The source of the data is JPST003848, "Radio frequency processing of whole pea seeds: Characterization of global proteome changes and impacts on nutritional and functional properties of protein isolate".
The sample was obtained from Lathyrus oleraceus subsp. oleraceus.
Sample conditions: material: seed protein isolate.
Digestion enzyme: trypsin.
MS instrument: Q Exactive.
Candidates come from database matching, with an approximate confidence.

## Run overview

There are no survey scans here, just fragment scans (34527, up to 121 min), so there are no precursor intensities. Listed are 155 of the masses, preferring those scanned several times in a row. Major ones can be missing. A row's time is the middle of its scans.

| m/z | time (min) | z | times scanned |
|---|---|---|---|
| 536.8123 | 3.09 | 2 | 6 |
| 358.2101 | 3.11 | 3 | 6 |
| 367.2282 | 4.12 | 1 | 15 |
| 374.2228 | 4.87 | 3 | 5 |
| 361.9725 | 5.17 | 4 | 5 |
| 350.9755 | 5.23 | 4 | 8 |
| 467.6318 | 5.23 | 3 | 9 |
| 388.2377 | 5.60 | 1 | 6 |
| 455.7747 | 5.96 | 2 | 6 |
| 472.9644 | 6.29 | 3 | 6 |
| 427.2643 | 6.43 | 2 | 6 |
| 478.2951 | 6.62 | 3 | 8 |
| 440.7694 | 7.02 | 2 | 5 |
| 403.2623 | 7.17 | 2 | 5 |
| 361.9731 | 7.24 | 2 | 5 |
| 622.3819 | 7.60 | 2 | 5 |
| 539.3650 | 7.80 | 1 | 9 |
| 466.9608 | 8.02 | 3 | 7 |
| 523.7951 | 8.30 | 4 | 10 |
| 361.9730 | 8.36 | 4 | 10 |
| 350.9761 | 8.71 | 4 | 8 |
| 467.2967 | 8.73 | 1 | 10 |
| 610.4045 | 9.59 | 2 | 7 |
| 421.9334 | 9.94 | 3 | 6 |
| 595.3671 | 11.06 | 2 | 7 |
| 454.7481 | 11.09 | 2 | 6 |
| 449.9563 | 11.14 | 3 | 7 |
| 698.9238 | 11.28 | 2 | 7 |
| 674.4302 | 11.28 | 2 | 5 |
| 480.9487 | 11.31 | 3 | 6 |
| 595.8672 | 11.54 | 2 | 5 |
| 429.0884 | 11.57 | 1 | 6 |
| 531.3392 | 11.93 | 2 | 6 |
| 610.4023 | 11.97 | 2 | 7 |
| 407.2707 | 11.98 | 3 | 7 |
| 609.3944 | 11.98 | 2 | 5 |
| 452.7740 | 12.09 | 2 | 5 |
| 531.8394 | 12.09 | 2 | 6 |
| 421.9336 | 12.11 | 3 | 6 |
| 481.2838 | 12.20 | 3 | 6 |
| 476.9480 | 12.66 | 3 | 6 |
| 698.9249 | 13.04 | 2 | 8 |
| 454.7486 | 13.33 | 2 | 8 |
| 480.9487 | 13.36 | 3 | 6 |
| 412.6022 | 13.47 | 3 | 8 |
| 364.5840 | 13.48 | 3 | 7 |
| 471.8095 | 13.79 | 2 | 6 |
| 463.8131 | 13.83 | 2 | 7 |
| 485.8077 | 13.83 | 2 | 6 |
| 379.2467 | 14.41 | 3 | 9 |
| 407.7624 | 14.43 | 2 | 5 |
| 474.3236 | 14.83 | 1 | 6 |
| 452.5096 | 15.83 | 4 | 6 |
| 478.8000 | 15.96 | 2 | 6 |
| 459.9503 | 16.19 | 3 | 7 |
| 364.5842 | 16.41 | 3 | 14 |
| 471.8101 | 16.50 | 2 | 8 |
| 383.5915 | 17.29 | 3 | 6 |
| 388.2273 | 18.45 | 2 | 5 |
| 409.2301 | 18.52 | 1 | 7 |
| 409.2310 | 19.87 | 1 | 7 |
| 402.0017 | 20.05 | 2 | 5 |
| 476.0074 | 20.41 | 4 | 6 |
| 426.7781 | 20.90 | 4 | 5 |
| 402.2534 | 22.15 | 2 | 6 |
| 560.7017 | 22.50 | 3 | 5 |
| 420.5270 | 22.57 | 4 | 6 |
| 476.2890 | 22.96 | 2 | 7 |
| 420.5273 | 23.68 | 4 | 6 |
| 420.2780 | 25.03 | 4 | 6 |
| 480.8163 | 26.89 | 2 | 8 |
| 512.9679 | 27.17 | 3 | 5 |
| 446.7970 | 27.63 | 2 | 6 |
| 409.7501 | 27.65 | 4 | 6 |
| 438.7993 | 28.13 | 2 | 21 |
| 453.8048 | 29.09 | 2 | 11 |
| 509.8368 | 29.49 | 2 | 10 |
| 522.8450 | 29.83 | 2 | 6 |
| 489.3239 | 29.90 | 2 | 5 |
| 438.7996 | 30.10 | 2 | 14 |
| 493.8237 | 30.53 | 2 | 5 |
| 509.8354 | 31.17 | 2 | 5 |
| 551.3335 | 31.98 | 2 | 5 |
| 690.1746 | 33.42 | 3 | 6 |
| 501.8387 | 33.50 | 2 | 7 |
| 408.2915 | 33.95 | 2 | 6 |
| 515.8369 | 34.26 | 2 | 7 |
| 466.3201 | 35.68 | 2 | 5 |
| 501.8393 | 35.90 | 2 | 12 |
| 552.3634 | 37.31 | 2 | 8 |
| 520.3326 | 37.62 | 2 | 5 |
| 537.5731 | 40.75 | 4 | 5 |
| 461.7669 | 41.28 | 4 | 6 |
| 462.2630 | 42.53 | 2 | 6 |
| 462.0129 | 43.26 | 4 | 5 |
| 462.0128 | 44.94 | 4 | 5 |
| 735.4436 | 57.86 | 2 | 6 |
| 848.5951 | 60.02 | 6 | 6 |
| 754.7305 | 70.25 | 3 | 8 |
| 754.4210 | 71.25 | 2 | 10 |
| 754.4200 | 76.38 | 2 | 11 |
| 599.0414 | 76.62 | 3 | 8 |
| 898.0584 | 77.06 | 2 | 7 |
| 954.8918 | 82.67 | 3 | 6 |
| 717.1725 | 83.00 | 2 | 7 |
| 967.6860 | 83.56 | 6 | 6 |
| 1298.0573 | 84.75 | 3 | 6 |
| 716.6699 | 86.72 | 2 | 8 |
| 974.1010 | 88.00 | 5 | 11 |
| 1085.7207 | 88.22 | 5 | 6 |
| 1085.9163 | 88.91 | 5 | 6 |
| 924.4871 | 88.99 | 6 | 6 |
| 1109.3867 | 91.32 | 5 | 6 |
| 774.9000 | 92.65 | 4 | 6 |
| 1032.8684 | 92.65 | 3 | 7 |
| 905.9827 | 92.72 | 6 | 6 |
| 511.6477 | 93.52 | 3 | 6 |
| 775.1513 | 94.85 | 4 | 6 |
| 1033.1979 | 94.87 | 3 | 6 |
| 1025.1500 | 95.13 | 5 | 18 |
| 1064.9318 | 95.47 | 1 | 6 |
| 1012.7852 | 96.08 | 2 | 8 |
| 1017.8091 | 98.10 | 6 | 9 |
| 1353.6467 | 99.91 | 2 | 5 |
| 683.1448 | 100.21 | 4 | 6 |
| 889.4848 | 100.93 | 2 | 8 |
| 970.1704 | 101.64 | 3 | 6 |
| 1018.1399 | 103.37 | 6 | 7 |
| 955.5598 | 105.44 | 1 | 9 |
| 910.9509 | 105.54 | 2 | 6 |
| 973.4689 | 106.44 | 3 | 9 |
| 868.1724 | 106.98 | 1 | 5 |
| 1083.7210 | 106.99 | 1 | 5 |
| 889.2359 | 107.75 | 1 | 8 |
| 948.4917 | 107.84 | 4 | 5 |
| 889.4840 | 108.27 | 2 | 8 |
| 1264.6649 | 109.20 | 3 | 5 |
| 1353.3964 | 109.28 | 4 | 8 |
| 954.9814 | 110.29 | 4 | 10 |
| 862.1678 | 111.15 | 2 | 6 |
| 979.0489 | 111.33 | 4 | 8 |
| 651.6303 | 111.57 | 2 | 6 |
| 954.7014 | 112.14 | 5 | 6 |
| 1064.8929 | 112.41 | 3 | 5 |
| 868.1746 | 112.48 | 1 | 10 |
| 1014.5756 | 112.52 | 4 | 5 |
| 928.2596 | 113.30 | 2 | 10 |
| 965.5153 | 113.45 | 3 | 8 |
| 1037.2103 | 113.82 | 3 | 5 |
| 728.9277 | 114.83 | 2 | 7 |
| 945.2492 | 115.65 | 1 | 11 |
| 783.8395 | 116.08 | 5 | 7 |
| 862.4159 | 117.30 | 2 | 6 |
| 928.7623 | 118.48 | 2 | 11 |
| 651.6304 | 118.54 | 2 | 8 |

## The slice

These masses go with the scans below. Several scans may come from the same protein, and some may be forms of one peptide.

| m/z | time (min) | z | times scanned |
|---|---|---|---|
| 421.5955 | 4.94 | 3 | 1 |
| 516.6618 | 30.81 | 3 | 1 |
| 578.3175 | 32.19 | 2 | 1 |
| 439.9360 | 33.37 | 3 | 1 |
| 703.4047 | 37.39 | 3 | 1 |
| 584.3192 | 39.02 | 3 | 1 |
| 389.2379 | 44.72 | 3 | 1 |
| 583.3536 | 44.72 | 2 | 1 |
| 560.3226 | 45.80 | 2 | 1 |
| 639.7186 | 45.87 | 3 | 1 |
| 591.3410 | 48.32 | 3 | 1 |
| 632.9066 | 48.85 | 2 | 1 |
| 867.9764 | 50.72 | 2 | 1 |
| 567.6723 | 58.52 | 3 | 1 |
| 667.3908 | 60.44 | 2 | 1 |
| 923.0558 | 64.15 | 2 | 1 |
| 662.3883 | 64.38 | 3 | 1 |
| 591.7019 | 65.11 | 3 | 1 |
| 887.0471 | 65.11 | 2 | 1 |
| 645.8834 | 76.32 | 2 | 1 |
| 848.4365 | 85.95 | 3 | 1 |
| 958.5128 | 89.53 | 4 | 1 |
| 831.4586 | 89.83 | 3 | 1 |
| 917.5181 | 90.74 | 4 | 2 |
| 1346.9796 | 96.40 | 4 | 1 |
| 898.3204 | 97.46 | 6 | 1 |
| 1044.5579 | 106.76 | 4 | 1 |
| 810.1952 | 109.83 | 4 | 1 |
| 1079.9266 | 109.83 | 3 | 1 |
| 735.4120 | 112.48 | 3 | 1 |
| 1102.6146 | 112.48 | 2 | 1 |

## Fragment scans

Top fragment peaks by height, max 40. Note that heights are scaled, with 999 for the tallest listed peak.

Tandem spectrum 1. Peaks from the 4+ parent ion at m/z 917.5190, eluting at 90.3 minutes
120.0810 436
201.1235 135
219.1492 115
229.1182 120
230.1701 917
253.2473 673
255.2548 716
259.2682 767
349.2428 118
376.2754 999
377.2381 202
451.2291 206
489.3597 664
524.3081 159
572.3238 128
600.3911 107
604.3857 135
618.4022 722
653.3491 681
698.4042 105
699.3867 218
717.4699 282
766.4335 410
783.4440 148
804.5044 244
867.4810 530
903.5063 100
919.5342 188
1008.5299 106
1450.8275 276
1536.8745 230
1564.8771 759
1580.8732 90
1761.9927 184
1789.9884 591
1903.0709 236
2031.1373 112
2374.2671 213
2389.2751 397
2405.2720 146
Candidate peptides: {"(tmt)-FFEITPEK(tmt)NLQLQDLDIFVNSVEIK(tmt)": "75%", "none of these": "25%"}
What each peak is: 376.2754 [y1], 489.3597 [y2], 618.4022 [y3], 717.4699 [y4], 804.5044 [y5], 377.2381 [b1], 524.3081 [b2], 653.3491 [b3], 766.4335 [b4], 867.4810 [b5], 1450.8275 [b8], 1564.8771 [b9], 903.5063 [b11^2+], 600.3911 [y3-H2O], 349.2428 [a1], 1536.8745 [a9], 201.1235 [DL-CO internal], 229.1182 [DL internal], 698.4042 [PEK(tmt)N internal], 120.0810 [immonium F], 230.1701 [whole tag]

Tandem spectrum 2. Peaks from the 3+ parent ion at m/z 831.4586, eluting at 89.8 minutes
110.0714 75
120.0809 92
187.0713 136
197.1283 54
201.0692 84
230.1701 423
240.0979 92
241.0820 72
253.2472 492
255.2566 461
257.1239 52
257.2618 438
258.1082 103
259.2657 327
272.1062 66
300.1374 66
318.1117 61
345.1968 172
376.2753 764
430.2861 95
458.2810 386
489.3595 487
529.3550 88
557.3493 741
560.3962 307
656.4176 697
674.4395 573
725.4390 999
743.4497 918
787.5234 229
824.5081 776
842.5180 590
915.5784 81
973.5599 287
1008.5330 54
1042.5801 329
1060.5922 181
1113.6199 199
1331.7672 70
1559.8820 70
Candidate peptides: {"(tmt)-DLVVSVMSAMGEEQINALK(tmt)": "99%"}
Protein: a variant or close relative of Eukaryotic translation initiation factor 5A (KIW84_041609, A0A9D4XAK2)
What each peak is: 376.2753 [y1], 489.3595 [y2], 560.3962 [y3], 674.4395 [y4], 787.5234 [y5], 915.5784 [y6], 345.1968 [b1], 458.2810 [b2], 557.3493 [b3], 656.4176 [b4], 743.4497 [b5], 842.5180 [b6], 973.5599 [b7], 1060.5922 [b8], 725.4390 [b5-H2O], 824.5081 [b6-H2O], 1042.5801 [b8-H2O], 1113.6199 [b9-H2O], 430.2861 [a2], 529.3550 [a3], 187.0713 [GE internal], 240.0979 [EQ-H2O internal], 258.1082 [EQ internal], 318.1117 [MGE internal], 230.1701 [whole tag]

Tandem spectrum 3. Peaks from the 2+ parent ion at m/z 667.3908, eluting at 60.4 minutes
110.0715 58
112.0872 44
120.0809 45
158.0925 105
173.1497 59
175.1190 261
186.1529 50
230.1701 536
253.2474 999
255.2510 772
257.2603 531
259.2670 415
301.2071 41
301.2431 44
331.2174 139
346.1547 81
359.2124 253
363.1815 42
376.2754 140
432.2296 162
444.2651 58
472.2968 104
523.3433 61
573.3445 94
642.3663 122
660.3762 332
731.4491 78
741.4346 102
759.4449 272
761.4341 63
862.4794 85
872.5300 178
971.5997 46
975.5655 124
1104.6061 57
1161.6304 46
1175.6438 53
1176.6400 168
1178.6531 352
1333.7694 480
Candidate peptides: {"(tmt)-EITSVLVGMR": "99%"}
Protein: NADP-dependent oxidoreductase domain-containing protein (KIW84_072694, A0A9D4ZWC9)
What each peak is: 175.1190 [y1], 363.1815 [y3], 761.4341 [y7], 862.4794 [y8], 975.5655 [y9], 359.2124 [b1], 472.2968 [b2], 573.3445 [b3], 660.3762 [b4], 759.4449 [b5], 872.5300 [b6], 971.5997 [b7], 158.0925 [y1-NH3], 346.1547 [y3-NH3], 642.3663 [b4-H2O], 741.4346 [b5-H2O], 331.2174 [a1], 731.4491 [a5], 1333.7694 [precursor], 112.0872 [immonium R-NH3], 230.1701 [whole tag]

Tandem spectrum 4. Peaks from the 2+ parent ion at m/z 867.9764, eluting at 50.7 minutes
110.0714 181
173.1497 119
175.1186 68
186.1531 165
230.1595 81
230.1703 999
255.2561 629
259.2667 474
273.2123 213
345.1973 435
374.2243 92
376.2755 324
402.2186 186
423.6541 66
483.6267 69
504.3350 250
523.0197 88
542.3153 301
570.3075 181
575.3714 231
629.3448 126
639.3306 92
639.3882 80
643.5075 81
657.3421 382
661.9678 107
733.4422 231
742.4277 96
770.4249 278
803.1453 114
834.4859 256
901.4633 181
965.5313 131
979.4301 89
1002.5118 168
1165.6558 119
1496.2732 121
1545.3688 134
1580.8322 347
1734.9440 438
Candidate peptides: {"(tmt)-DGPASLMTSAAQK(tmt)": "99%"}
Protein: SMP domain-containing protein (KIW84_056656, A0A9D4X143)
What each peak is: 376.2755 [y1], 504.3350 [y2], 575.3714 [y3], 733.4422 [y5], 834.4859 [y6], 965.5313 [y7], 1165.6558 [y9], 345.1973 [b1], 402.2186 [b2], 570.3075 [b4], 657.3421 [b5], 770.4249 [b6], 901.4633 [b7], 1002.5118 [b8], 639.3306 [b5-H2O], 374.2243 [a2], 542.3153 [a4], 629.3448 [a5], 742.4277 [a6], 1734.9440 [precursor], 230.1703 [whole tag]

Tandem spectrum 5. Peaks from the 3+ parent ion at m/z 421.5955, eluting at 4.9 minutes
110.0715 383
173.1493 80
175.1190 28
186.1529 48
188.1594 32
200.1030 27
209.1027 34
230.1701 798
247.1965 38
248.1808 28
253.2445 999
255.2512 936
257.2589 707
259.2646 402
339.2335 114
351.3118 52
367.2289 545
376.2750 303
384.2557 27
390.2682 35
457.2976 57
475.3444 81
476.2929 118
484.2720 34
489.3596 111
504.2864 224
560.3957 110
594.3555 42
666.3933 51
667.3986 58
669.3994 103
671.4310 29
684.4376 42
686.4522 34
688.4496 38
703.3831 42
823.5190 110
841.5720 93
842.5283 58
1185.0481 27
Candidate peptides: {"(tmt)-HHAQALK(tmt)": "99%"}
Protein: S-formylglutathione hydrolase (KIW84_062752, A0A9D4W5V3)
What each peak is: 376.2750 [y1], 489.3596 [y2], 560.3957 [y3], 688.4496 [y4], 367.2289 [b1], 504.2864 [b2], 703.3831 [b4], 671.4310 [y4-NH3], 339.2335 [a1], 476.2929 [a2], 110.0715 [immonium H], 230.1701 [whole tag]

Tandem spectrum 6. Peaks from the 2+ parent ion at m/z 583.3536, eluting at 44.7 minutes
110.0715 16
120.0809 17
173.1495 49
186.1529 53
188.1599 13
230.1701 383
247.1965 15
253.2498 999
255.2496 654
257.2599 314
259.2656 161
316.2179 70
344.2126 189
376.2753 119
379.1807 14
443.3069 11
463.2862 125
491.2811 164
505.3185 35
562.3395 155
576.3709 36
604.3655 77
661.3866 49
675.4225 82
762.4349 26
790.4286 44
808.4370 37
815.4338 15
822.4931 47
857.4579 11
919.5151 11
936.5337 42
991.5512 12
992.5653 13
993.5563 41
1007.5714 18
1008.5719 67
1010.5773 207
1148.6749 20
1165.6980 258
Candidate peptides: unknown

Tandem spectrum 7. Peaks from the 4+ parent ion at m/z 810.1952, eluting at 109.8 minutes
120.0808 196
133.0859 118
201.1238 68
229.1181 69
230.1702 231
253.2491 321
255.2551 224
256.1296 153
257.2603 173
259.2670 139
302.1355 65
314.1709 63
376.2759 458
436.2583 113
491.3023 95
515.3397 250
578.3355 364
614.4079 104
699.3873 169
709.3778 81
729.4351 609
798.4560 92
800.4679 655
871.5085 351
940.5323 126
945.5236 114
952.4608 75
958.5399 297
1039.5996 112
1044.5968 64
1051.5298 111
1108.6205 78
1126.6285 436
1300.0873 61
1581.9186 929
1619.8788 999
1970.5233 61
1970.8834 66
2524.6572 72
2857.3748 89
Candidate peptides: {"(tmt)-TALVDAASVSLLLTTTEASIVENMSDK(tmt)": "90%"}
Protein: Chaperonin CPN60-like 2, mitochondrial (KIW84_045874, A0A9D5AXS5)
What each peak is: 376.2759 [y1], 491.3023 [y2], 578.3355 [y3], 709.3778 [y4], 952.4608 [y6], 1051.5298 [y7], 515.3397 [b3], 614.4079 [b4], 729.4351 [b5], 800.4679 [b6], 871.5085 [b7], 958.5399 [b8], 940.5323 [b8-H2O], 1039.5996 [b9-H2O], 1126.6285 [b10-H2O], 201.1238 [SL internal], 229.1181 [VE internal], 302.1355 [TEA internal], 230.1702 [whole tag]

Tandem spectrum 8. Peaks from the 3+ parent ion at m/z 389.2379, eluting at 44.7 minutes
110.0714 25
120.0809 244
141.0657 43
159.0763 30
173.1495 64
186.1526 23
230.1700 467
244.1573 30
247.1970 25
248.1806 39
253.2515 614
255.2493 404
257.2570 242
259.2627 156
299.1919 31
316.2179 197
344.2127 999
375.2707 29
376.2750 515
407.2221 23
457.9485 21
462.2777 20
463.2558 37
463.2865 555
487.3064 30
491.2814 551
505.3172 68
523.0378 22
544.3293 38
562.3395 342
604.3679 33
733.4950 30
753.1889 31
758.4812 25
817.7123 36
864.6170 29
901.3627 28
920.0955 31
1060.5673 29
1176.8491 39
Candidate peptides: {"(tmt)-IGGFGEK(tmt)": "55%", "none of these": "45%"}
Protein: Cation-transporting ATPase (KIW84_061014, A0A9D4W2X7), if the peptide is right
What each peak is: 376.2750 [y1], 505.3172 [y2], 562.3395 [y3], 604.3679 [b4], 487.3064 [y2-H2O], 244.1573 [y2-H2O^2+], 544.3293 [y3-H2O], 120.0809 [immonium F], 230.1700 [whole tag]

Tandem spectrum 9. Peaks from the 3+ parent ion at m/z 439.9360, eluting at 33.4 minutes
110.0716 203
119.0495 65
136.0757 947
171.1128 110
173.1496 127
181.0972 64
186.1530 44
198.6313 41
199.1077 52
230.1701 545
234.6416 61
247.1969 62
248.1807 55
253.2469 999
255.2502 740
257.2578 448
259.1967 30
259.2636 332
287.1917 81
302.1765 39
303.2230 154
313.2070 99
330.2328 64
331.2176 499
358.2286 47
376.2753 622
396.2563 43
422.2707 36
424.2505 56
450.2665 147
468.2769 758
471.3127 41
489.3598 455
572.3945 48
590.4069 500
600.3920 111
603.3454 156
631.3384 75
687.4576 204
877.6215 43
Candidate peptides: {"(tmt)-THYPTLK(tmt)": "99%"}
Protein: Protein transport protein Sec31B (KIW84_075147, A0A9D4ZXQ5)
What each peak is: 376.2753 [y1], 489.3598 [y2], 590.4069 [y3], 687.4576 [y4], 331.2176 [b1], 468.2769 [b2], 234.6416 [b2^2+], 631.3384 [b3], 572.3945 [y3-H2O], 287.1917 [y3-NH3^2+], 450.2665 [b2-H2O], 303.2230 [a1], 603.3454 [a3], 171.1128 [PT-CO internal], 181.0972 [PT-H2O internal], 199.1077 [PT internal], 110.0716 [immonium H], 136.0757 [immonium Y], 230.1701 [whole tag]

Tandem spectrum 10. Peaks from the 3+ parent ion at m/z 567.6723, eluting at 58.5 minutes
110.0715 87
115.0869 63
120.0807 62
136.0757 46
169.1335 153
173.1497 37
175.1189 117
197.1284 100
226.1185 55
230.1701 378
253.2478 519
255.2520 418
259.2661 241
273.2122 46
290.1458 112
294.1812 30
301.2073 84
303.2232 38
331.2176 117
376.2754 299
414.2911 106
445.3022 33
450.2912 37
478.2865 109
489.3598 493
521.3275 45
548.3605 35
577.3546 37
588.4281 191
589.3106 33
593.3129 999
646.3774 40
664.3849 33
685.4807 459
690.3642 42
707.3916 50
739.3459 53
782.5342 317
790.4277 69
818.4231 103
Candidate peptides: {"(tmt)-TFDPQTPPVLK(tmt)": "99%"}
Protein: Protein transport protein Sec31B (KIW84_075147, A0A9D4ZXQ5)
What each peak is: 376.2754 [y1], 489.3598 [y2], 588.4281 [y3], 685.4807 [y4], 782.5342 [y5], 331.2176 [b1], 478.2865 [b2], 593.3129 [b3], 690.3642 [b4], 818.4231 [b5], 303.2232 [a1], 450.2912 [a2], 790.4277 [a5], 169.1335 [PV-CO internal], 197.1284 [PV internal], 226.1185 [PQ internal], 294.1812 [PPV internal], 120.0807 [immonium F], 230.1701 [whole tag]

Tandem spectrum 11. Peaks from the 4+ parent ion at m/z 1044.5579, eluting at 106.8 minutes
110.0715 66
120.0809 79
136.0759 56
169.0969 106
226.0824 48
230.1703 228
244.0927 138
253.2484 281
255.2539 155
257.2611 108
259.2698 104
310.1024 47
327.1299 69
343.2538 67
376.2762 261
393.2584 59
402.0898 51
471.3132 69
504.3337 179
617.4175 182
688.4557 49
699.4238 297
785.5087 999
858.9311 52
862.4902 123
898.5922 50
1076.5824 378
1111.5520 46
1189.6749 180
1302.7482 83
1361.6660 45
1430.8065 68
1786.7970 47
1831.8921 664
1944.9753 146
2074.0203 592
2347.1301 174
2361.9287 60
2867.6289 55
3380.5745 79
Candidate peptides: {"[+229.1629]-LQLDYVDILQC[+45.9877]HDIEFGSLDQIVNETIPALQK[+229.1629]": "90%"}
Protein: NADP-dependent oxidoreductase domain-containing protein (KIW84_072694, A0A9D4ZWC9)
What each peak is: 376.2762 [y1], 504.3337 [y2], 617.4175 [y3], 688.4557 [y4], 785.5087 [y5], 393.2584 [y5^2+], 898.5922 [y6], 343.2538 [b1], 471.3132 [b2], 699.4238 [b4], 862.4902 [b5], 1076.5824 [b7], 1189.6749 [b8], 1302.7482 [b9], 1430.8065 [b10], 858.9311 [b12^2+], 1831.8921 [b13], 1944.9753 [b14], 2074.0203 [b15], 2347.1301 [b18-H2O], 169.0969 [PA internal], 244.0927 [DQ internal], 402.0898 [C[+45.9877]HD internal], 110.0715 [immonium H], 120.0809 [immonium F], 136.0759 [immonium Y], 230.1703 [whole tag]

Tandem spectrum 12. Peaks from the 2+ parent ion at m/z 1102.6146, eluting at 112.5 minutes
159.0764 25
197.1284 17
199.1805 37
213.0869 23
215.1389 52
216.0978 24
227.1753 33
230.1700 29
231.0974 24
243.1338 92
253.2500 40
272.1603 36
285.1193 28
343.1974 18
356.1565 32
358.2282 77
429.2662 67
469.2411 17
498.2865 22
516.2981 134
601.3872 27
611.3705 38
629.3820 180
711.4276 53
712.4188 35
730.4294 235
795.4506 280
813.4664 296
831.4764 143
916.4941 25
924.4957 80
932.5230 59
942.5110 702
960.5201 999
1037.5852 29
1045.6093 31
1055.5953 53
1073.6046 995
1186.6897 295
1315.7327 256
Candidate peptides: {"(tmt)-QASITTELIEIISGASALTG": "99%"}
Protein: ATP synthase subunit gamma, mitochondrial (KIW84_040333, A0A9D4X9X4)
What each peak is: 358.2282 [b1], 429.2662 [b2], 516.2981 [b3], 629.3820 [b4], 730.4294 [b5], 831.4764 [b6], 960.5201 [b7], 1073.6046 [b8], 1186.6897 [b9], 1315.7327 [b10], 159.0764 [y2-H2O], 272.1603 [y3-H2O], 343.1974 [y4-H2O], 498.2865 [b3-H2O], 611.3705 [b4-H2O], 712.4188 [b5-H2O], 813.4664 [b6-H2O], 942.5110 [b7-H2O], 1055.5953 [b8-H2O], 601.3872 [a4], 932.5230 [a7], 1045.6093 [a8], 197.1284 [IT-H2O internal], 199.1805 [LI-CO internal], 213.0869 [TE-H2O internal], 215.1389 [IT internal], 216.0978 [SGA internal], 227.1753 [LI internal], 231.0974 [TE internal], 243.1338 [EL internal], 230.1700 [whole tag]

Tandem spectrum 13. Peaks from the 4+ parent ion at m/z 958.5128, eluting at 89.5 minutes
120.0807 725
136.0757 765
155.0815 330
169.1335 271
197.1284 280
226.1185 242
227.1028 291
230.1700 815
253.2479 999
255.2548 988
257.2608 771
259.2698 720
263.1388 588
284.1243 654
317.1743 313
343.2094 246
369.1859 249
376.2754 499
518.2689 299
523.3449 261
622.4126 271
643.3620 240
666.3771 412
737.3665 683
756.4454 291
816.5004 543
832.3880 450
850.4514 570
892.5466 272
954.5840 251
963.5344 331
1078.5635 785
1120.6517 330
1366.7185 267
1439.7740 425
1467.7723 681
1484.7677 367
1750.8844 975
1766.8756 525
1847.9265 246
Candidate peptides: {"(tmt)-TDYQLIDISEDGFVSLLTENGNTK(tmt)DDLK(tmt)": "60%", "none of these": "40%"}
Protein: Eukaryotic translation initiation factor 5A (KIW84_041609, A0A9D4XAK2), if the peptide is right
What each peak is: 376.2754 [y1], 737.3665 [b4], 850.4514 [b5], 963.5344 [b6], 1078.5635 [b7], 666.3771 [y8-NH3^2+], 120.0807 [immonium F], 136.0757 [immonium Y], 230.1700 [whole tag]

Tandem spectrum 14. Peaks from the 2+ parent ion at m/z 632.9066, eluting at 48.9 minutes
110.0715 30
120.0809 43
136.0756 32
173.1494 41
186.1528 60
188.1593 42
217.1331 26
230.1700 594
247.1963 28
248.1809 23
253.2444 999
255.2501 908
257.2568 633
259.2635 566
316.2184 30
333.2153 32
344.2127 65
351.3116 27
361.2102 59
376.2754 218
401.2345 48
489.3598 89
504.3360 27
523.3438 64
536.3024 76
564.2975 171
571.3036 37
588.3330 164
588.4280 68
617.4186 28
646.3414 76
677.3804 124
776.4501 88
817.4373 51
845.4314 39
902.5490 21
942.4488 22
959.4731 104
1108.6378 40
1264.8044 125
Candidate peptides: {"(tmt)-NGYIVIK(tmt)": "99%"}
Protein: a variant or close relative of Eukaryotic translation initiation factor 5A (KIW84_041609, A0A9D4XAK2)
What each peak is: 376.2754 [y1], 489.3598 [y2], 588.4280 [y3], 344.2127 [b1], 401.2345 [b2], 564.2975 [b3], 677.3804 [b4], 776.4501 [b5], 316.2184 [a1], 536.3024 [a3], 1264.8044 [precursor], 136.0756 [immonium Y], 230.1700 [whole tag]

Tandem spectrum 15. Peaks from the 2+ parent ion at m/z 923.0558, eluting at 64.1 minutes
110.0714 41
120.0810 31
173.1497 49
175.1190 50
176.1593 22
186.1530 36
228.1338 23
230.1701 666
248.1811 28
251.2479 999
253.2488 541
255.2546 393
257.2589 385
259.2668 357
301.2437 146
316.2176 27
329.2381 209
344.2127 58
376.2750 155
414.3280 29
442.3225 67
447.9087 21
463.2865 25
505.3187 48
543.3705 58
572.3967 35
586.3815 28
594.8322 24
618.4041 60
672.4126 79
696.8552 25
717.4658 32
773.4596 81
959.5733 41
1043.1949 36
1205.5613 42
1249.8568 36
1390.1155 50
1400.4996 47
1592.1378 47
Candidate peptides: {"(tmt)-VITETLGGQVLEK(tmt)": "99%"}
Protein: a variant or close relative of SMP domain-containing protein (KIW84_056656, A0A9D4X143)
What each peak is: 376.2750 [y1], 505.3187 [y2], 618.4041 [y3], 717.4658 [y4], 959.5733 [y7], 329.2381 [b1], 442.3225 [b2], 543.3705 [b3], 672.4126 [b4], 773.4596 [b5], 301.2437 [a1], 414.3280 [a2], 230.1701 [whole tag]

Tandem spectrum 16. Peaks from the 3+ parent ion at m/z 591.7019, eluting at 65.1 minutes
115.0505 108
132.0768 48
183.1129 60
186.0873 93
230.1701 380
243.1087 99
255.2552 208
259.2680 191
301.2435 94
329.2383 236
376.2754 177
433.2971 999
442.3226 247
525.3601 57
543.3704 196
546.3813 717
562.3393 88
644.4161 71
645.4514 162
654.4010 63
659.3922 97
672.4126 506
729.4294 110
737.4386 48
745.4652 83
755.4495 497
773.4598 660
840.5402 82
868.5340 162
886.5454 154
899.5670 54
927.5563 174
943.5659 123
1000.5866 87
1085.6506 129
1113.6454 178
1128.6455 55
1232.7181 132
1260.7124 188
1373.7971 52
Candidate peptides: {"(tmt)-VITETLGGQVLGK(tmt)": "99%"}
Protein: SMP domain-containing protein (KIW84_056656, A0A9D4X143)
What each peak is: 376.2754 [y1], 433.2971 [y2], 546.3813 [y3], 645.4514 [y4], 329.2383 [b1], 442.3226 [b2], 543.3704 [b3], 672.4126 [b4], 773.4598 [b5], 886.5454 [b6], 943.5659 [b7], 1000.5866 [b8], 1128.6455 [b9], 525.3601 [b3-H2O], 654.4010 [b4-H2O], 755.4495 [b5-H2O], 868.5340 [b6-H2O], 301.2435 [a1], 644.4161 [a4], 745.4652 [a5], 115.0505 [GG internal], 186.0873 [GQ internal], 243.1087 [GGQ internal], 230.1701 [whole tag]
Apparently also in the isolation window: (tmt)-NK(tmt)PEWFLEISPEGK(tmt), 4+, precursor 591.09. Ions: 562.3393 [y3], 659.3922 [y4], 1113.6454 [b5], 1260.7124 [b6], 1373.7971 [b7]

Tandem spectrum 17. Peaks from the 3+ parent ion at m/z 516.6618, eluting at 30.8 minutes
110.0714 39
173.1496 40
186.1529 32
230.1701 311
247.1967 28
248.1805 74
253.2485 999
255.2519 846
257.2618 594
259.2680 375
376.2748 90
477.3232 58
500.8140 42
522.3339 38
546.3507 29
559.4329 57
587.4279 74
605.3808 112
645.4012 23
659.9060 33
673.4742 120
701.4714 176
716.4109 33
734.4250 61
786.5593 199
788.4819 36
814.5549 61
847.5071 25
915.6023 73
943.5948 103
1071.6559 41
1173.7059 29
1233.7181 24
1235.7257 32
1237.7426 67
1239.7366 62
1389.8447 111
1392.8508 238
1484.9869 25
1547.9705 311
Candidate peptides: {"(tmt)-K(tmt)NIEGATK(tmt)": "99%"}
Protein: Translationally-controlled tumor protein homolog (TCTP, P50906)
What each peak is: 376.2748 [y1], 477.3232 [y2], 605.3808 [y4], 734.4250 [y5], 847.5071 [y6], 587.4279 [b1], 701.4714 [b2], 814.5549 [b3], 943.5948 [b4], 500.8140 [b5^2+], 1071.6559 [b6], 716.4109 [y5-H2O], 559.4329 [a1], 673.4742 [a2], 786.5593 [a3], 915.6023 [a4], 1547.9705 [precursor], 230.1701 [whole tag]

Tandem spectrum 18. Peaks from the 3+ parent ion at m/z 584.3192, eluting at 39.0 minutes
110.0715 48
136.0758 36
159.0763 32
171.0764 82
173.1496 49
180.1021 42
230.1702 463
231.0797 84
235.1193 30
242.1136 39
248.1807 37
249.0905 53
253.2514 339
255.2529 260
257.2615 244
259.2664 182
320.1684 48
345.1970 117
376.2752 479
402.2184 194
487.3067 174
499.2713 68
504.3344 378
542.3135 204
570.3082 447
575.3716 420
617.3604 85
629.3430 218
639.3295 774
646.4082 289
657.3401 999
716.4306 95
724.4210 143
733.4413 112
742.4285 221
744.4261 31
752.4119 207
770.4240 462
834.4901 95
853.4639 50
Relative to scan 4, this peptide measures about 16.00 Da heavier. The peaks in common include that scan's b4, b5, b6, y1, y2, y3, y5 and y6.
Candidate peptides: {"(tmt)-DGPASLM(ox)TSAAQK(tmt)": "99%"}
Protein: SMP domain-containing protein (KIW84_056656, A0A9D4X143)
What each peak is: 376.2752 [y1], 504.3344 [y2], 575.3716 [y3], 646.4082 [y4], 733.4413 [y5], 834.4901 [y6], 345.1970 [b1], 402.2184 [b2], 499.2713 [b3], 570.3082 [b4], 657.3401 [b5], 770.4240 [b6], 487.3067 [y2-NH3], 639.3295 [b5-H2O], 752.4119 [b6-H2O], 853.4639 [b7-CH4SO], 542.3135 [a4], 629.3430 [a5], 742.4285 [a6], 159.0763 [AS internal], 231.0797 [M(ox)T-H2O internal], 249.0905 [M(ox)T internal], 230.1702 [whole tag]

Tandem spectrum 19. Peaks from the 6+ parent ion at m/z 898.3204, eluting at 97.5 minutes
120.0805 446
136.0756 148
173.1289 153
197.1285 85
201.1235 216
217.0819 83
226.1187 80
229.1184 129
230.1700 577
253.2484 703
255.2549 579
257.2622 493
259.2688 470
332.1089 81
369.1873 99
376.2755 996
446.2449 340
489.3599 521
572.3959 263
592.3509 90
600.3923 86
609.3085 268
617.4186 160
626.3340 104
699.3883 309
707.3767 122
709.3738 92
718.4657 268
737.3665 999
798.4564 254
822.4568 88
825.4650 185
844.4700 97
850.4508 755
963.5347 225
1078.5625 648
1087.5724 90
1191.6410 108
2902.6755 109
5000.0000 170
Candidate peptides: {"(tmt)-TDYQLIDISEDGFVSLLTENGNTK(tmt)DDLK(tmt)LPTDDSLLTQIK(tmt)": "90%"}
Protein: Eukaryotic translation initiation factor 5A (KIW84_041609, A0A9D4XAK2)
What each peak is: 376.2755 [y1], 489.3599 [y2], 617.4186 [y3], 718.4657 [y4], 2902.6755 [y20], 446.2449 [b2], 609.3085 [b3], 737.3665 [b4], 850.4508 [b5], 963.5347 [b6], 1078.5625 [b7], 1191.6410 [b8], 600.3923 [y3-NH3], 709.3738 [a4], 822.4568 [a5], 173.1289 [IS-CO internal], 201.1235 [IS internal], 217.0819 [SE internal], 229.1184 [ID internal], 332.1089 [SED internal], 120.0805 [immonium F], 136.0756 [immonium Y], 230.1700 [whole tag]

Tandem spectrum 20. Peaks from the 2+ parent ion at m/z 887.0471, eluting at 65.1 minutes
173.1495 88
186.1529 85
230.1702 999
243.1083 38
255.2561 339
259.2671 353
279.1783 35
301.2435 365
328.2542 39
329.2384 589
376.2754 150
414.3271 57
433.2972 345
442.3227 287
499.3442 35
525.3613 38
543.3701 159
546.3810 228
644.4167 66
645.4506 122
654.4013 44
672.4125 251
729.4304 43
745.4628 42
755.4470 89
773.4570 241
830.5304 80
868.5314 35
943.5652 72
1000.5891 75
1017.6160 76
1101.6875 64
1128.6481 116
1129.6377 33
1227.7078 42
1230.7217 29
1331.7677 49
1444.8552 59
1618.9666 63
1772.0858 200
The same neutral mass as scan 16, at another charge and at about the same time. Recurring here: scan 16's b5, b7, b8, b9, y1, y2, y3 and y4.
Candidate peptides: {"(tmt)-VITETLGGQVLGK(tmt)": "99%"}
Protein: SMP domain-containing protein (KIW84_056656, A0A9D4X143)
What each peak is: 376.2754 [y1], 433.2972 [y2], 546.3810 [y3], 645.4506 [y4], 830.5304 [y6], 1101.6875 [y9], 1230.7217 [y10], 1331.7677 [y11], 1444.8552 [y12], 329.2384 [b1], 442.3227 [b2], 543.3701 [b3], 672.4125 [b4], 773.4570 [b5], 943.5652 [b7], 1000.5891 [b8], 1128.6481 [b9], 1227.7078 [b10], 525.3613 [b3-H2O], 654.4013 [b4-H2O], 755.4470 [b5-H2O], 868.5314 [b6-H2O], 301.2435 [a1], 414.3271 [a2], 644.4167 [a4], 745.4628 [a5], 243.1083 [GGQ internal], 230.1702 [whole tag]

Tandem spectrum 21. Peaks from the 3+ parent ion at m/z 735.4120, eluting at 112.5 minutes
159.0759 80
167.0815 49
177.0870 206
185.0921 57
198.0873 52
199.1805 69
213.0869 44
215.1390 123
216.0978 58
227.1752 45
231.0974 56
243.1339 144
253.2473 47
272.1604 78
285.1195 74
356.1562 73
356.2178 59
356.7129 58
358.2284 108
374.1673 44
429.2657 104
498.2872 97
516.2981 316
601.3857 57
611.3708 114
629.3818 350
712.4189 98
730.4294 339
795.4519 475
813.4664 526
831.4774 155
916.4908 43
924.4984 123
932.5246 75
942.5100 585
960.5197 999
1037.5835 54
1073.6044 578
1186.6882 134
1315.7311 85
Same neutral mass as scan 12, in a different charge state and at about the same time. Shared peaks include scan 12's b3, b4, b5, b6, b7, b8, b9 and b10.
Candidate peptides: {"(tmt)-QASITTELIEIISGASALTG": "99%"}
Protein: ATP synthase subunit gamma, mitochondrial (KIW84_040333, A0A9D4X9X4)
What each peak is: 177.0870 [y2], 358.2284 [b1], 429.2657 [b2], 516.2981 [b3], 629.3818 [b4], 730.4294 [b5], 831.4774 [b6], 960.5197 [b7], 1073.6044 [b8], 1186.6882 [b9], 1315.7311 [b10], 159.0759 [y2-H2O], 272.1604 [y3-H2O], 498.2872 [b3-H2O], 611.3708 [b4-H2O], 712.4189 [b5-H2O], 813.4664 [b6-H2O], 942.5100 [b7-H2O], 601.3857 [a4], 932.5246 [a7], 198.0873 [SGA-H2O internal], 199.1805 [LI-CO internal], 213.0869 [TE-H2O internal], 215.1390 [IT internal], 216.0978 [SGA internal], 227.1752 [LI internal], 231.0974 [TE internal], 243.1339 [EL internal], 356.2178 [ELI internal]

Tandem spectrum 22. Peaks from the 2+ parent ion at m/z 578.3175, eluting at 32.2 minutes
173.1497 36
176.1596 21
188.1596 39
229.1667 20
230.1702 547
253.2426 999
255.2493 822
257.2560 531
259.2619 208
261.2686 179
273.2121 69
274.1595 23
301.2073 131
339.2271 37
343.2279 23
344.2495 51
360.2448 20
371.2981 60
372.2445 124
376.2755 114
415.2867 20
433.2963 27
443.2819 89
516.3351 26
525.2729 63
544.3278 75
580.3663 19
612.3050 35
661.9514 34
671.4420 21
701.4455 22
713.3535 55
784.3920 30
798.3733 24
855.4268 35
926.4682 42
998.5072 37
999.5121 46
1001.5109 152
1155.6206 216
Candidate peptides: {"[+229.1629]-AAATSC[+45.9877]K[+229.1629]": "90%"}
Protein: NADP-dependent oxidoreductase domain-containing protein (KIW84_072694, A0A9D4ZWC9)
What each peak is: 376.2755 [y1], 525.2729 [y2], 612.3050 [y3], 713.3535 [y4], 784.3920 [y5], 855.4268 [y6], 301.2073 [b1], 372.2445 [b2], 443.2819 [b3], 544.3278 [b4], 273.2121 [a1], 344.2495 [a2], 415.2867 [a3], 516.3351 [a4], 1155.6206 [precursor], 230.1702 [whole tag]

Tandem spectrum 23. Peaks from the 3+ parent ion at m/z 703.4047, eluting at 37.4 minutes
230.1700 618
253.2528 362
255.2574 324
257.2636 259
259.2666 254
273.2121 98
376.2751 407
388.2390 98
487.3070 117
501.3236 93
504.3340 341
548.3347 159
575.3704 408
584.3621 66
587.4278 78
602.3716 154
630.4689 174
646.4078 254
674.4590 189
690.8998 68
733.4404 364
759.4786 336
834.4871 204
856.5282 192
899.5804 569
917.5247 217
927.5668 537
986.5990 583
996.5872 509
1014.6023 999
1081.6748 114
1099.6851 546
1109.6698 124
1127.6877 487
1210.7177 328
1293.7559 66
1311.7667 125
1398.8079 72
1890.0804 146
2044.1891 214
Compared with scan 18, the neutral mass is about 357.26 Da heavier. Shared peaks include that scan's y1, y2, y3, y4, y5 and y6. Moved by the same mass: that scan's b2 to 759.4786 (b3 here), b3 to 856.5282 (b4 here), b4 to 927.5668 (b5 here), b5 to 1014.6023 (b6 here), b6 to 1127.6877 (b7 here).
Candidate peptides: {"(tmt)-K(tmt)DGPASLM(ox)TSAAQK(tmt)": "99%"}
Protein: SMP domain-containing protein (KIW84_056656, A0A9D4X143)
What each peak is: 376.2751 [y1], 504.3340 [y2], 575.3704 [y3], 646.4078 [y4], 733.4404 [y5], 834.4871 [y6], 587.4278 [b1], 759.4786 [b3], 856.5282 [b4], 927.5668 [b5], 1014.6023 [b6], 1127.6877 [b7], 487.3070 [y2-NH3], 917.5247 [y7-CH4SO], 996.5872 [b6-H2O], 1109.6698 [b7-H2O], 1210.7177 [b8-CH4SO], 1311.7667 [b9-CH4SO], 674.4590 [a2], 986.5990 [a6], 1099.6851 [a7], 230.1700 [whole tag]

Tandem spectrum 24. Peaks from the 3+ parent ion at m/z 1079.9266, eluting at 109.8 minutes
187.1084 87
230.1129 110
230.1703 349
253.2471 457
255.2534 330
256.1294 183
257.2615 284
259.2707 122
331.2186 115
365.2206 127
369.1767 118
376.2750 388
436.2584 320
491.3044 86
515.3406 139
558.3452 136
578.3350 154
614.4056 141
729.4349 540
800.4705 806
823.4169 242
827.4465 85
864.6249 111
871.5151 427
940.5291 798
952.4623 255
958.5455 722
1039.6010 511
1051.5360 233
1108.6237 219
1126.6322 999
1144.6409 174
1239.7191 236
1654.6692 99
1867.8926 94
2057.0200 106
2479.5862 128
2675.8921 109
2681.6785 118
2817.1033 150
Same neutral mass as scan 7, in a different charge state and at about the same time. Shared peaks include that scan's b6, b7, b8, y1, y2, y3, y6 and y7.
Candidate peptides: {"(tmt)-TALVDAASVSLLLTTTEASIVENMSDK(tmt)": "99%"}
Protein: Chaperonin CPN60-like 2, mitochondrial (KIW84_045874, A0A9D5AXS5)
What each peak is: 376.2750 [y1], 491.3044 [y2], 578.3350 [y3], 823.4169 [y5], 952.4623 [y6], 1051.5360 [y7], 331.2186 [b1], 515.3406 [b3], 614.4056 [b4], 729.4349 [b5], 800.4705 [b6], 871.5151 [b7], 958.5455 [b8], 1144.6409 [b10], 940.5291 [b8-H2O], 1039.6010 [b9-H2O], 1126.6322 [b10-H2O], 1239.7191 [b11-H2O], 187.1084 [SV internal], 230.1129 [AAS internal], 230.1703 [whole tag]

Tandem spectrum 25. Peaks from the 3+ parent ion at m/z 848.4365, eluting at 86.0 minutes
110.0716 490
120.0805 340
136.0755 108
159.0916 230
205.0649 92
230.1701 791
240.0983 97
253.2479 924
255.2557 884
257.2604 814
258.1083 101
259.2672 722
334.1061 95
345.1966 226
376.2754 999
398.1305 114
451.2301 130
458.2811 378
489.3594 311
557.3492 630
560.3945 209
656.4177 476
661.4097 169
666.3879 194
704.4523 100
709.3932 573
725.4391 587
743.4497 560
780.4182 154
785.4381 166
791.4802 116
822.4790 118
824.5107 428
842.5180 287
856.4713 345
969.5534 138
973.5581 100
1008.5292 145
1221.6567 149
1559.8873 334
Candidate peptides: {"[+229.1629]-DLVVSVMSAM[+15.9949]GEEQIC[+45.9877]ALK[+229.1629]": "85%", "[+229.1629]-DLVVSVM[+15.9949]SAMGEEQIC[+45.9877]ALK[+229.1629]": "5%"}
The fragments leave the site open.
Protein: Eukaryotic translation initiation factor 5A (KIW84_041609, A0A9D4XAK2)
What each peak is (top candidate): 376.2754 [y1], 489.3594 [y2], 560.3945 [y3], 709.3932 [y4], 822.4790 [y5], 345.1966 [b1], 458.2811 [b2], 557.3492 [b3], 656.4177 [b4], 743.4497 [b5], 842.5180 [b6], 973.5581 [b7], 725.4391 [b5-H2O], 824.5107 [b6-H2O], 205.0649 [M[+15.9949]G internal], 240.0983 [EQ-H2O internal], 258.1083 [EQ internal], 334.1061 [M[+15.9949]GE internal], 230.1701 [whole tag]
Apparently also in the isolation window: (tmt)-INAEGAALQGSGWVWLGLDK(tmt), 3+, precursor 848.47. Ions: 661.4097 [y4], 785.4381 [b6], 856.4713 [b7], 969.5534 [b8]

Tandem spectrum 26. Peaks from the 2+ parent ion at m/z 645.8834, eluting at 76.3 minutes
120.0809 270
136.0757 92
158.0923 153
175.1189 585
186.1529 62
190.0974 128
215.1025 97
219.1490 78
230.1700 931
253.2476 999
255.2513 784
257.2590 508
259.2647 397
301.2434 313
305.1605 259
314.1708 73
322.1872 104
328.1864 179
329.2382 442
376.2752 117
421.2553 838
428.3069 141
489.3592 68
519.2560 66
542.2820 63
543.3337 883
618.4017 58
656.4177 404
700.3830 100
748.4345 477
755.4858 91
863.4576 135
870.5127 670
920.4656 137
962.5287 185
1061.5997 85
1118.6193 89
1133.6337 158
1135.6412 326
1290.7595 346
Candidate peptides: {"(tmt)-VVDIVDVFR": "99%"}
Protein: Translationally-controlled tumor protein homolog (TCTP, P50906)
What each peak is: 175.1189 [y1], 322.1872 [y2], 421.2553 [y3], 748.4345 [y6], 863.4576 [y7], 962.5287 [y8], 329.2382 [b1], 428.3069 [b2], 543.3337 [b3], 656.4177 [b4], 755.4858 [b5], 870.5127 [b6], 158.0923 [y1-NH3], 305.1605 [y2-NH3], 519.2560 [y4-NH3], 301.2434 [a1], 1290.7595 [precursor], 215.1025 [VD internal], 314.1708 [VDV internal], 328.1864 [VDI internal], 120.0809 [immonium F], 230.1700 [whole tag]

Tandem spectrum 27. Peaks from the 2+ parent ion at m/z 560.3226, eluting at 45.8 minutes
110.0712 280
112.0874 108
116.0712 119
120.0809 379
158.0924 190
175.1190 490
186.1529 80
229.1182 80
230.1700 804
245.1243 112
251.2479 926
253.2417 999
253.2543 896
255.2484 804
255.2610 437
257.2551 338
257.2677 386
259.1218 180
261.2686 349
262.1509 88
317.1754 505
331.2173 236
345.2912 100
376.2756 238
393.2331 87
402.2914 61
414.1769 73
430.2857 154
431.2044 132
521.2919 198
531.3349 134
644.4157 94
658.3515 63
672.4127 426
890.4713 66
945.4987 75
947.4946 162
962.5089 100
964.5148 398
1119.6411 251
Candidate peptides: {"(tmt)-TVEIWSR": "98%"}
Protein: Protein transport protein Sec31B (KIW84_075147, A0A9D4ZXQ5)
What each peak is: 175.1190 [y1], 262.1509 [y2], 331.2173 [b1], 430.2857 [b2], 672.4127 [b4], 158.0924 [y1-NH3], 245.1243 [y2-NH3], 431.2044 [y3-NH3], 402.2914 [a2], 531.3349 [a3], 644.4157 [a4], 1119.6411 [precursor], 112.0874 [immonium R-NH3], 230.1700 [whole tag]

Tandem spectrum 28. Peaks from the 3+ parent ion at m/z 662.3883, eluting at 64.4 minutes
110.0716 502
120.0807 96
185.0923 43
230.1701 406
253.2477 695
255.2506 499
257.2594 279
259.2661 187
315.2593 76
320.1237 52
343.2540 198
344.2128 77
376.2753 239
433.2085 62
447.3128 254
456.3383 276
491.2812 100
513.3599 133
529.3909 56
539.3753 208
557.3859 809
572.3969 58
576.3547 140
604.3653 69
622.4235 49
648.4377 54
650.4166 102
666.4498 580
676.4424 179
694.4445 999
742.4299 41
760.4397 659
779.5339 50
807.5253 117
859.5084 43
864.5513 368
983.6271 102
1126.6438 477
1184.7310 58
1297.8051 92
Candidate peptides: {"(tmt)-LLTHLGFDVPSEAK(tmt)": "99%"}
Protein: Protein transport protein Sec31B (KIW84_075147, A0A9D4ZXQ5)
What each peak is: 376.2753 [y1], 447.3128 [y2], 576.3547 [y3], 760.4397 [y5], 859.5084 [y6], 343.2540 [b1], 456.3383 [b2], 557.3859 [b3], 694.4445 [b4], 807.5253 [b5], 864.5513 [b6], 1126.6438 [b8], 742.4299 [y5-H2O], 539.3753 [b3-H2O], 315.2593 [a1], 529.3909 [a3], 666.4498 [a4], 779.5339 [a5], 185.0923 [PS internal], 320.1237 [GFD internal], 433.2085 [LGFD internal], 110.0716 [immonium H], 120.0807 [immonium F], 230.1701 [whole tag]

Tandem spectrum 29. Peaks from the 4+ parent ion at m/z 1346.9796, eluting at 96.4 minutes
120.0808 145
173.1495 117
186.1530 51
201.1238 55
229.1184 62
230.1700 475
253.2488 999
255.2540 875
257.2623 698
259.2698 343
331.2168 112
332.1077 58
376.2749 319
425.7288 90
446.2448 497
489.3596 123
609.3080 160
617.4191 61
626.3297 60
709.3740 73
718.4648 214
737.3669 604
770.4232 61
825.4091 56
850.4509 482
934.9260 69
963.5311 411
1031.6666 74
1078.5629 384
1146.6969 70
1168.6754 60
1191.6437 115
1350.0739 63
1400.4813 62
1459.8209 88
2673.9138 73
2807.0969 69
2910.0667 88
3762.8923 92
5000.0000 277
The same neutral mass as scan 19, at another charge. The peaks in common include that scan's b5, b6, b7, b8, y1, y2, y3 and y4.
Candidate peptides: {"(tmt)-TDYQLIDISEDGFVSLLTENGNTK(tmt)DDLK(tmt)LPTDDSLLTQIK(tmt)": "90%"}
Protein: Eukaryotic translation initiation factor 5A (KIW84_041609, A0A9D4XAK2)
What each peak is: 376.2749 [y1], 489.3596 [y2], 617.4191 [y3], 718.4648 [y4], 1031.6666 [y7], 1146.6969 [y8], 1459.8209 [y11], 331.2168 [b1], 446.2448 [b2], 609.3080 [b3], 737.3669 [b4], 850.4509 [b5], 963.5311 [b6], 1078.5629 [b7], 1191.6437 [b8], 709.3740 [a4], 201.1238 [IS internal], 229.1184 [ID internal], 332.1077 [SED internal], 120.0808 [immonium F], 230.1700 [whole tag]

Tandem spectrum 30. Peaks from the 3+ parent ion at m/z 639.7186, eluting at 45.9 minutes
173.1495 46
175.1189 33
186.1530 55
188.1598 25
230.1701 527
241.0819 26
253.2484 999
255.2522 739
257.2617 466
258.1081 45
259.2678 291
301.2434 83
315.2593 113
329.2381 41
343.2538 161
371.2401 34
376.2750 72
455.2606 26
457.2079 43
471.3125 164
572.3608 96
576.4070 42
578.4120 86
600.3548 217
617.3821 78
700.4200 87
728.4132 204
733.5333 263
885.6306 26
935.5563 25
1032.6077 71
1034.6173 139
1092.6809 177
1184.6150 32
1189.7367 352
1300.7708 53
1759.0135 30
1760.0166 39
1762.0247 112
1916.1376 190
Candidate peptides: {"(tmt)-LQEQPPFDK(tmt)K(tmt)": "99%"}
Protein: Translationally-controlled tumor protein homolog (TCTP, P50906)
What each peak is: 376.2750 [y1], 733.5333 [y2], 1092.6809 [y5], 1189.7367 [y6], 343.2538 [b1], 471.3125 [b2], 600.3548 [b3], 728.4132 [b4], 1184.6150 [b8], 1300.7708 [y7-NH3], 315.2593 [a1], 572.3608 [a3], 700.4200 [a4], 457.2079 [PPFD internal], 230.1701 [whole tag]

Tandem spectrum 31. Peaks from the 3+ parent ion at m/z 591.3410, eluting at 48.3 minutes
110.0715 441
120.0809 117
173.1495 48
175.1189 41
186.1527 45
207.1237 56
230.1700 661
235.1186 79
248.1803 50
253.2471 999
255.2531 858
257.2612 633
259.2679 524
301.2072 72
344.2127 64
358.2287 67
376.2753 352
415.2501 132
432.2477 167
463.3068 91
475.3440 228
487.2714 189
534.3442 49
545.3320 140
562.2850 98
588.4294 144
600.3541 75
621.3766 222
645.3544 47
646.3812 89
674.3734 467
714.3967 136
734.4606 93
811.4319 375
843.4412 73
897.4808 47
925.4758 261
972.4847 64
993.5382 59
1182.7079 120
Candidate peptides: {"(tmt)-AMIEHNLLSASK(tmt)": "99%"}
Protein: COP9 signalosome complex subunit 4 (KIW84_074812, A0A9D4VTR6)
What each peak is: 376.2753 [y1], 463.3068 [y2], 534.3442 [y3], 621.3766 [y4], 734.4606 [y5], 301.2072 [b1], 432.2477 [b2], 545.3320 [b3], 674.3734 [b4], 811.4319 [b5], 925.4758 [b6], 646.3812 [a4], 897.4808 [a6], 110.0715 [immonium H], 230.1700 [whole tag]

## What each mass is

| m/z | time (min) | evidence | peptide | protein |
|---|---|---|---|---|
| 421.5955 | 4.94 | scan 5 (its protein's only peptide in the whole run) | (tmt)-HHAQALK(tmt) | S-formylglutathione hydrolase (A0A9D4W5V3) (rests on one peptide) |
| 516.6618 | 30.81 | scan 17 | (tmt)-K(tmt)NIEGATK(tmt) | TCTP |
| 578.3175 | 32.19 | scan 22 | [+229.1629]-AAATSC[+45.9877]K[+229.1629] | NADP-dependent oxidoreductase domain-containing protein (A0A9D4ZWC9) |
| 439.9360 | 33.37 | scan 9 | (tmt)-THYPTLK(tmt) | Protein transport protein Sec31B (A0A9D4ZXQ5) |
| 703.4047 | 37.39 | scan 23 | (tmt)-K(tmt)DGPASLM(ox)TSAAQK(tmt) | SMP domain-containing protein (A0A9D4X143) |
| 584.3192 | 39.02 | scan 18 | (tmt)-DGPASLM(ox)TSAAQK(tmt) | SMP domain-containing protein (A0A9D4X143) |
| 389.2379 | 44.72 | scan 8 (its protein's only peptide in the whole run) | (tmt)-IGGFGEK(tmt) (uncertain) | Cation-transporting ATPase (A0A9D4W2X7), if the peptide is right (rests on one peptide) |
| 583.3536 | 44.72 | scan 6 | unassigned | - |
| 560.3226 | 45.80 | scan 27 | (tmt)-TVEIWSR | Protein transport protein Sec31B (A0A9D4ZXQ5) |
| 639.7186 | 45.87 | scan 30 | (tmt)-LQEQPPFDK(tmt)K(tmt) | TCTP |
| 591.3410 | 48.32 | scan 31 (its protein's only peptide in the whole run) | (tmt)-AMIEHNLLSASK(tmt) | COP9 signalosome complex subunit 4 (A0A9D4VTR6) (rests on one peptide) |
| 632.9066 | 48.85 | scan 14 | (tmt)-NGYIVIK(tmt) | a variant or close relative of Eukaryotic translation initiation factor 5A (A0A9D4XAK2) |
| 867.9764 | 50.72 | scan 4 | (tmt)-DGPASLMTSAAQK(tmt) | SMP domain-containing protein (A0A9D4X143) |
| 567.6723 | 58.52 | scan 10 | (tmt)-TFDPQTPPVLK(tmt) | Protein transport protein Sec31B (A0A9D4ZXQ5) |
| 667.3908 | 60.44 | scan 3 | (tmt)-EITSVLVGMR | NADP-dependent oxidoreductase domain-containing protein (A0A9D4ZWC9) |
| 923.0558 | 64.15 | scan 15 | (tmt)-VITETLGGQVLEK(tmt) | a variant or close relative of SMP domain-containing protein (A0A9D4X143) |
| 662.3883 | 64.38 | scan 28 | (tmt)-LLTHLGFDVPSEAK(tmt) | Protein transport protein Sec31B (A0A9D4ZXQ5) |
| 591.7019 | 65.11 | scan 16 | (tmt)-VITETLGGQVLGK(tmt) | SMP domain-containing protein (A0A9D4X143) |
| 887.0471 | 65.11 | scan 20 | (tmt)-VITETLGGQVLGK(tmt) | SMP domain-containing protein (A0A9D4X143) |
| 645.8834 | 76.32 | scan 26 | (tmt)-VVDIVDVFR | TCTP |
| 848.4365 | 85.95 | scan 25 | [+229.1629]-DLVVSVMSAM[+15.9949]GEEQIC[+45.9877]ALK[+229.1629] (site uncertain) | Eukaryotic translation initiation factor 5A (A0A9D4XAK2) |
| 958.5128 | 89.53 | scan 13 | (tmt)-TDYQLIDISEDGFVSLLTENGNTK(tmt)DDLK(tmt) (uncertain) | Eukaryotic translation initiation factor 5A (A0A9D4XAK2), if the peptide is right |
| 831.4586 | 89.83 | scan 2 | (tmt)-DLVVSVMSAMGEEQINALK(tmt) | a variant or close relative of Eukaryotic translation initiation factor 5A (A0A9D4XAK2) |
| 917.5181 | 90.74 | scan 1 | (tmt)-FFEITPEK(tmt)NLQLQDLDIFVNSVEIK(tmt) (uncertain) | - |
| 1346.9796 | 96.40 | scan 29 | (tmt)-TDYQLIDISEDGFVSLLTENGNTK(tmt)DDLK(tmt)LPTDDSLLTQIK(tmt) | Eukaryotic translation initiation factor 5A (A0A9D4XAK2) |
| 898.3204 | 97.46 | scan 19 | (tmt)-TDYQLIDISEDGFVSLLTENGNTK(tmt)DDLK(tmt)LPTDDSLLTQIK(tmt) | Eukaryotic translation initiation factor 5A (A0A9D4XAK2) |
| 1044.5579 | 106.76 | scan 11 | [+229.1629]-LQLDYVDILQC[+45.9877]HDIEFGSLDQIVNETIPALQK[+229.1629] | NADP-dependent oxidoreductase domain-containing protein (A0A9D4ZWC9) |
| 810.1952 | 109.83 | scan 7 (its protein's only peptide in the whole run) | (tmt)-TALVDAASVSLLLTTTEASIVENMSDK(tmt) | Chaperonin CPN60-like 2, mitochondrial (A0A9D5AXS5) (rests on one peptide) |
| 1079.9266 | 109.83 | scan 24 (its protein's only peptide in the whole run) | (tmt)-TALVDAASVSLLLTTTEASIVENMSDK(tmt) | Chaperonin CPN60-like 2, mitochondrial (A0A9D5AXS5) (rests on one peptide) |
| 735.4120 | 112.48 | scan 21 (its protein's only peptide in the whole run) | (tmt)-QASITTELIEIISGASALTG | ATP synthase subunit gamma, mitochondrial (A0A9D4X9X4) (rests on one peptide) |
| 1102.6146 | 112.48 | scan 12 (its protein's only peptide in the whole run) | (tmt)-QASITTELIEIISGASALTG | ATP synthase subunit gamma, mitochondrial (A0A9D4X9X4) (rests on one peptide) |

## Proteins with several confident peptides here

- Scans 2, 14, 19, 25 and 29: 4 peptides of Eukaryotic translation initiation factor 5A (KIW84_041609, A0A9D4XAK2) or of its close relatives. Scan 13 may belong here too.
- Scans 3, 11 and 22: 3 peptides of NADP-dependent oxidoreductase domain-containing protein (KIW84_072694, A0A9D4ZWC9). These scans cover residues 113-144, 238-244 and 263-272 of its 317 residues.
- Scans 4, 15, 16, 18, 20 and 23: 4 peptides of SMP domain-containing protein (KIW84_056656, A0A9D4X143) or of its close relatives.
- Scans 9, 10, 27 and 28: 4 peptides of Protein transport protein Sec31B (KIW84_075147, A0A9D4ZXQ5). These scans cover residues 159-165, 455-468, 686-692 and 887-897 of its 1120 residues.
- Scans 17, 26 and 30: 3 peptides of Translationally-controlled tumor protein homolog (TCTP, P50906). These scans cover residues 66-84 and 111-118 of its 167 residues.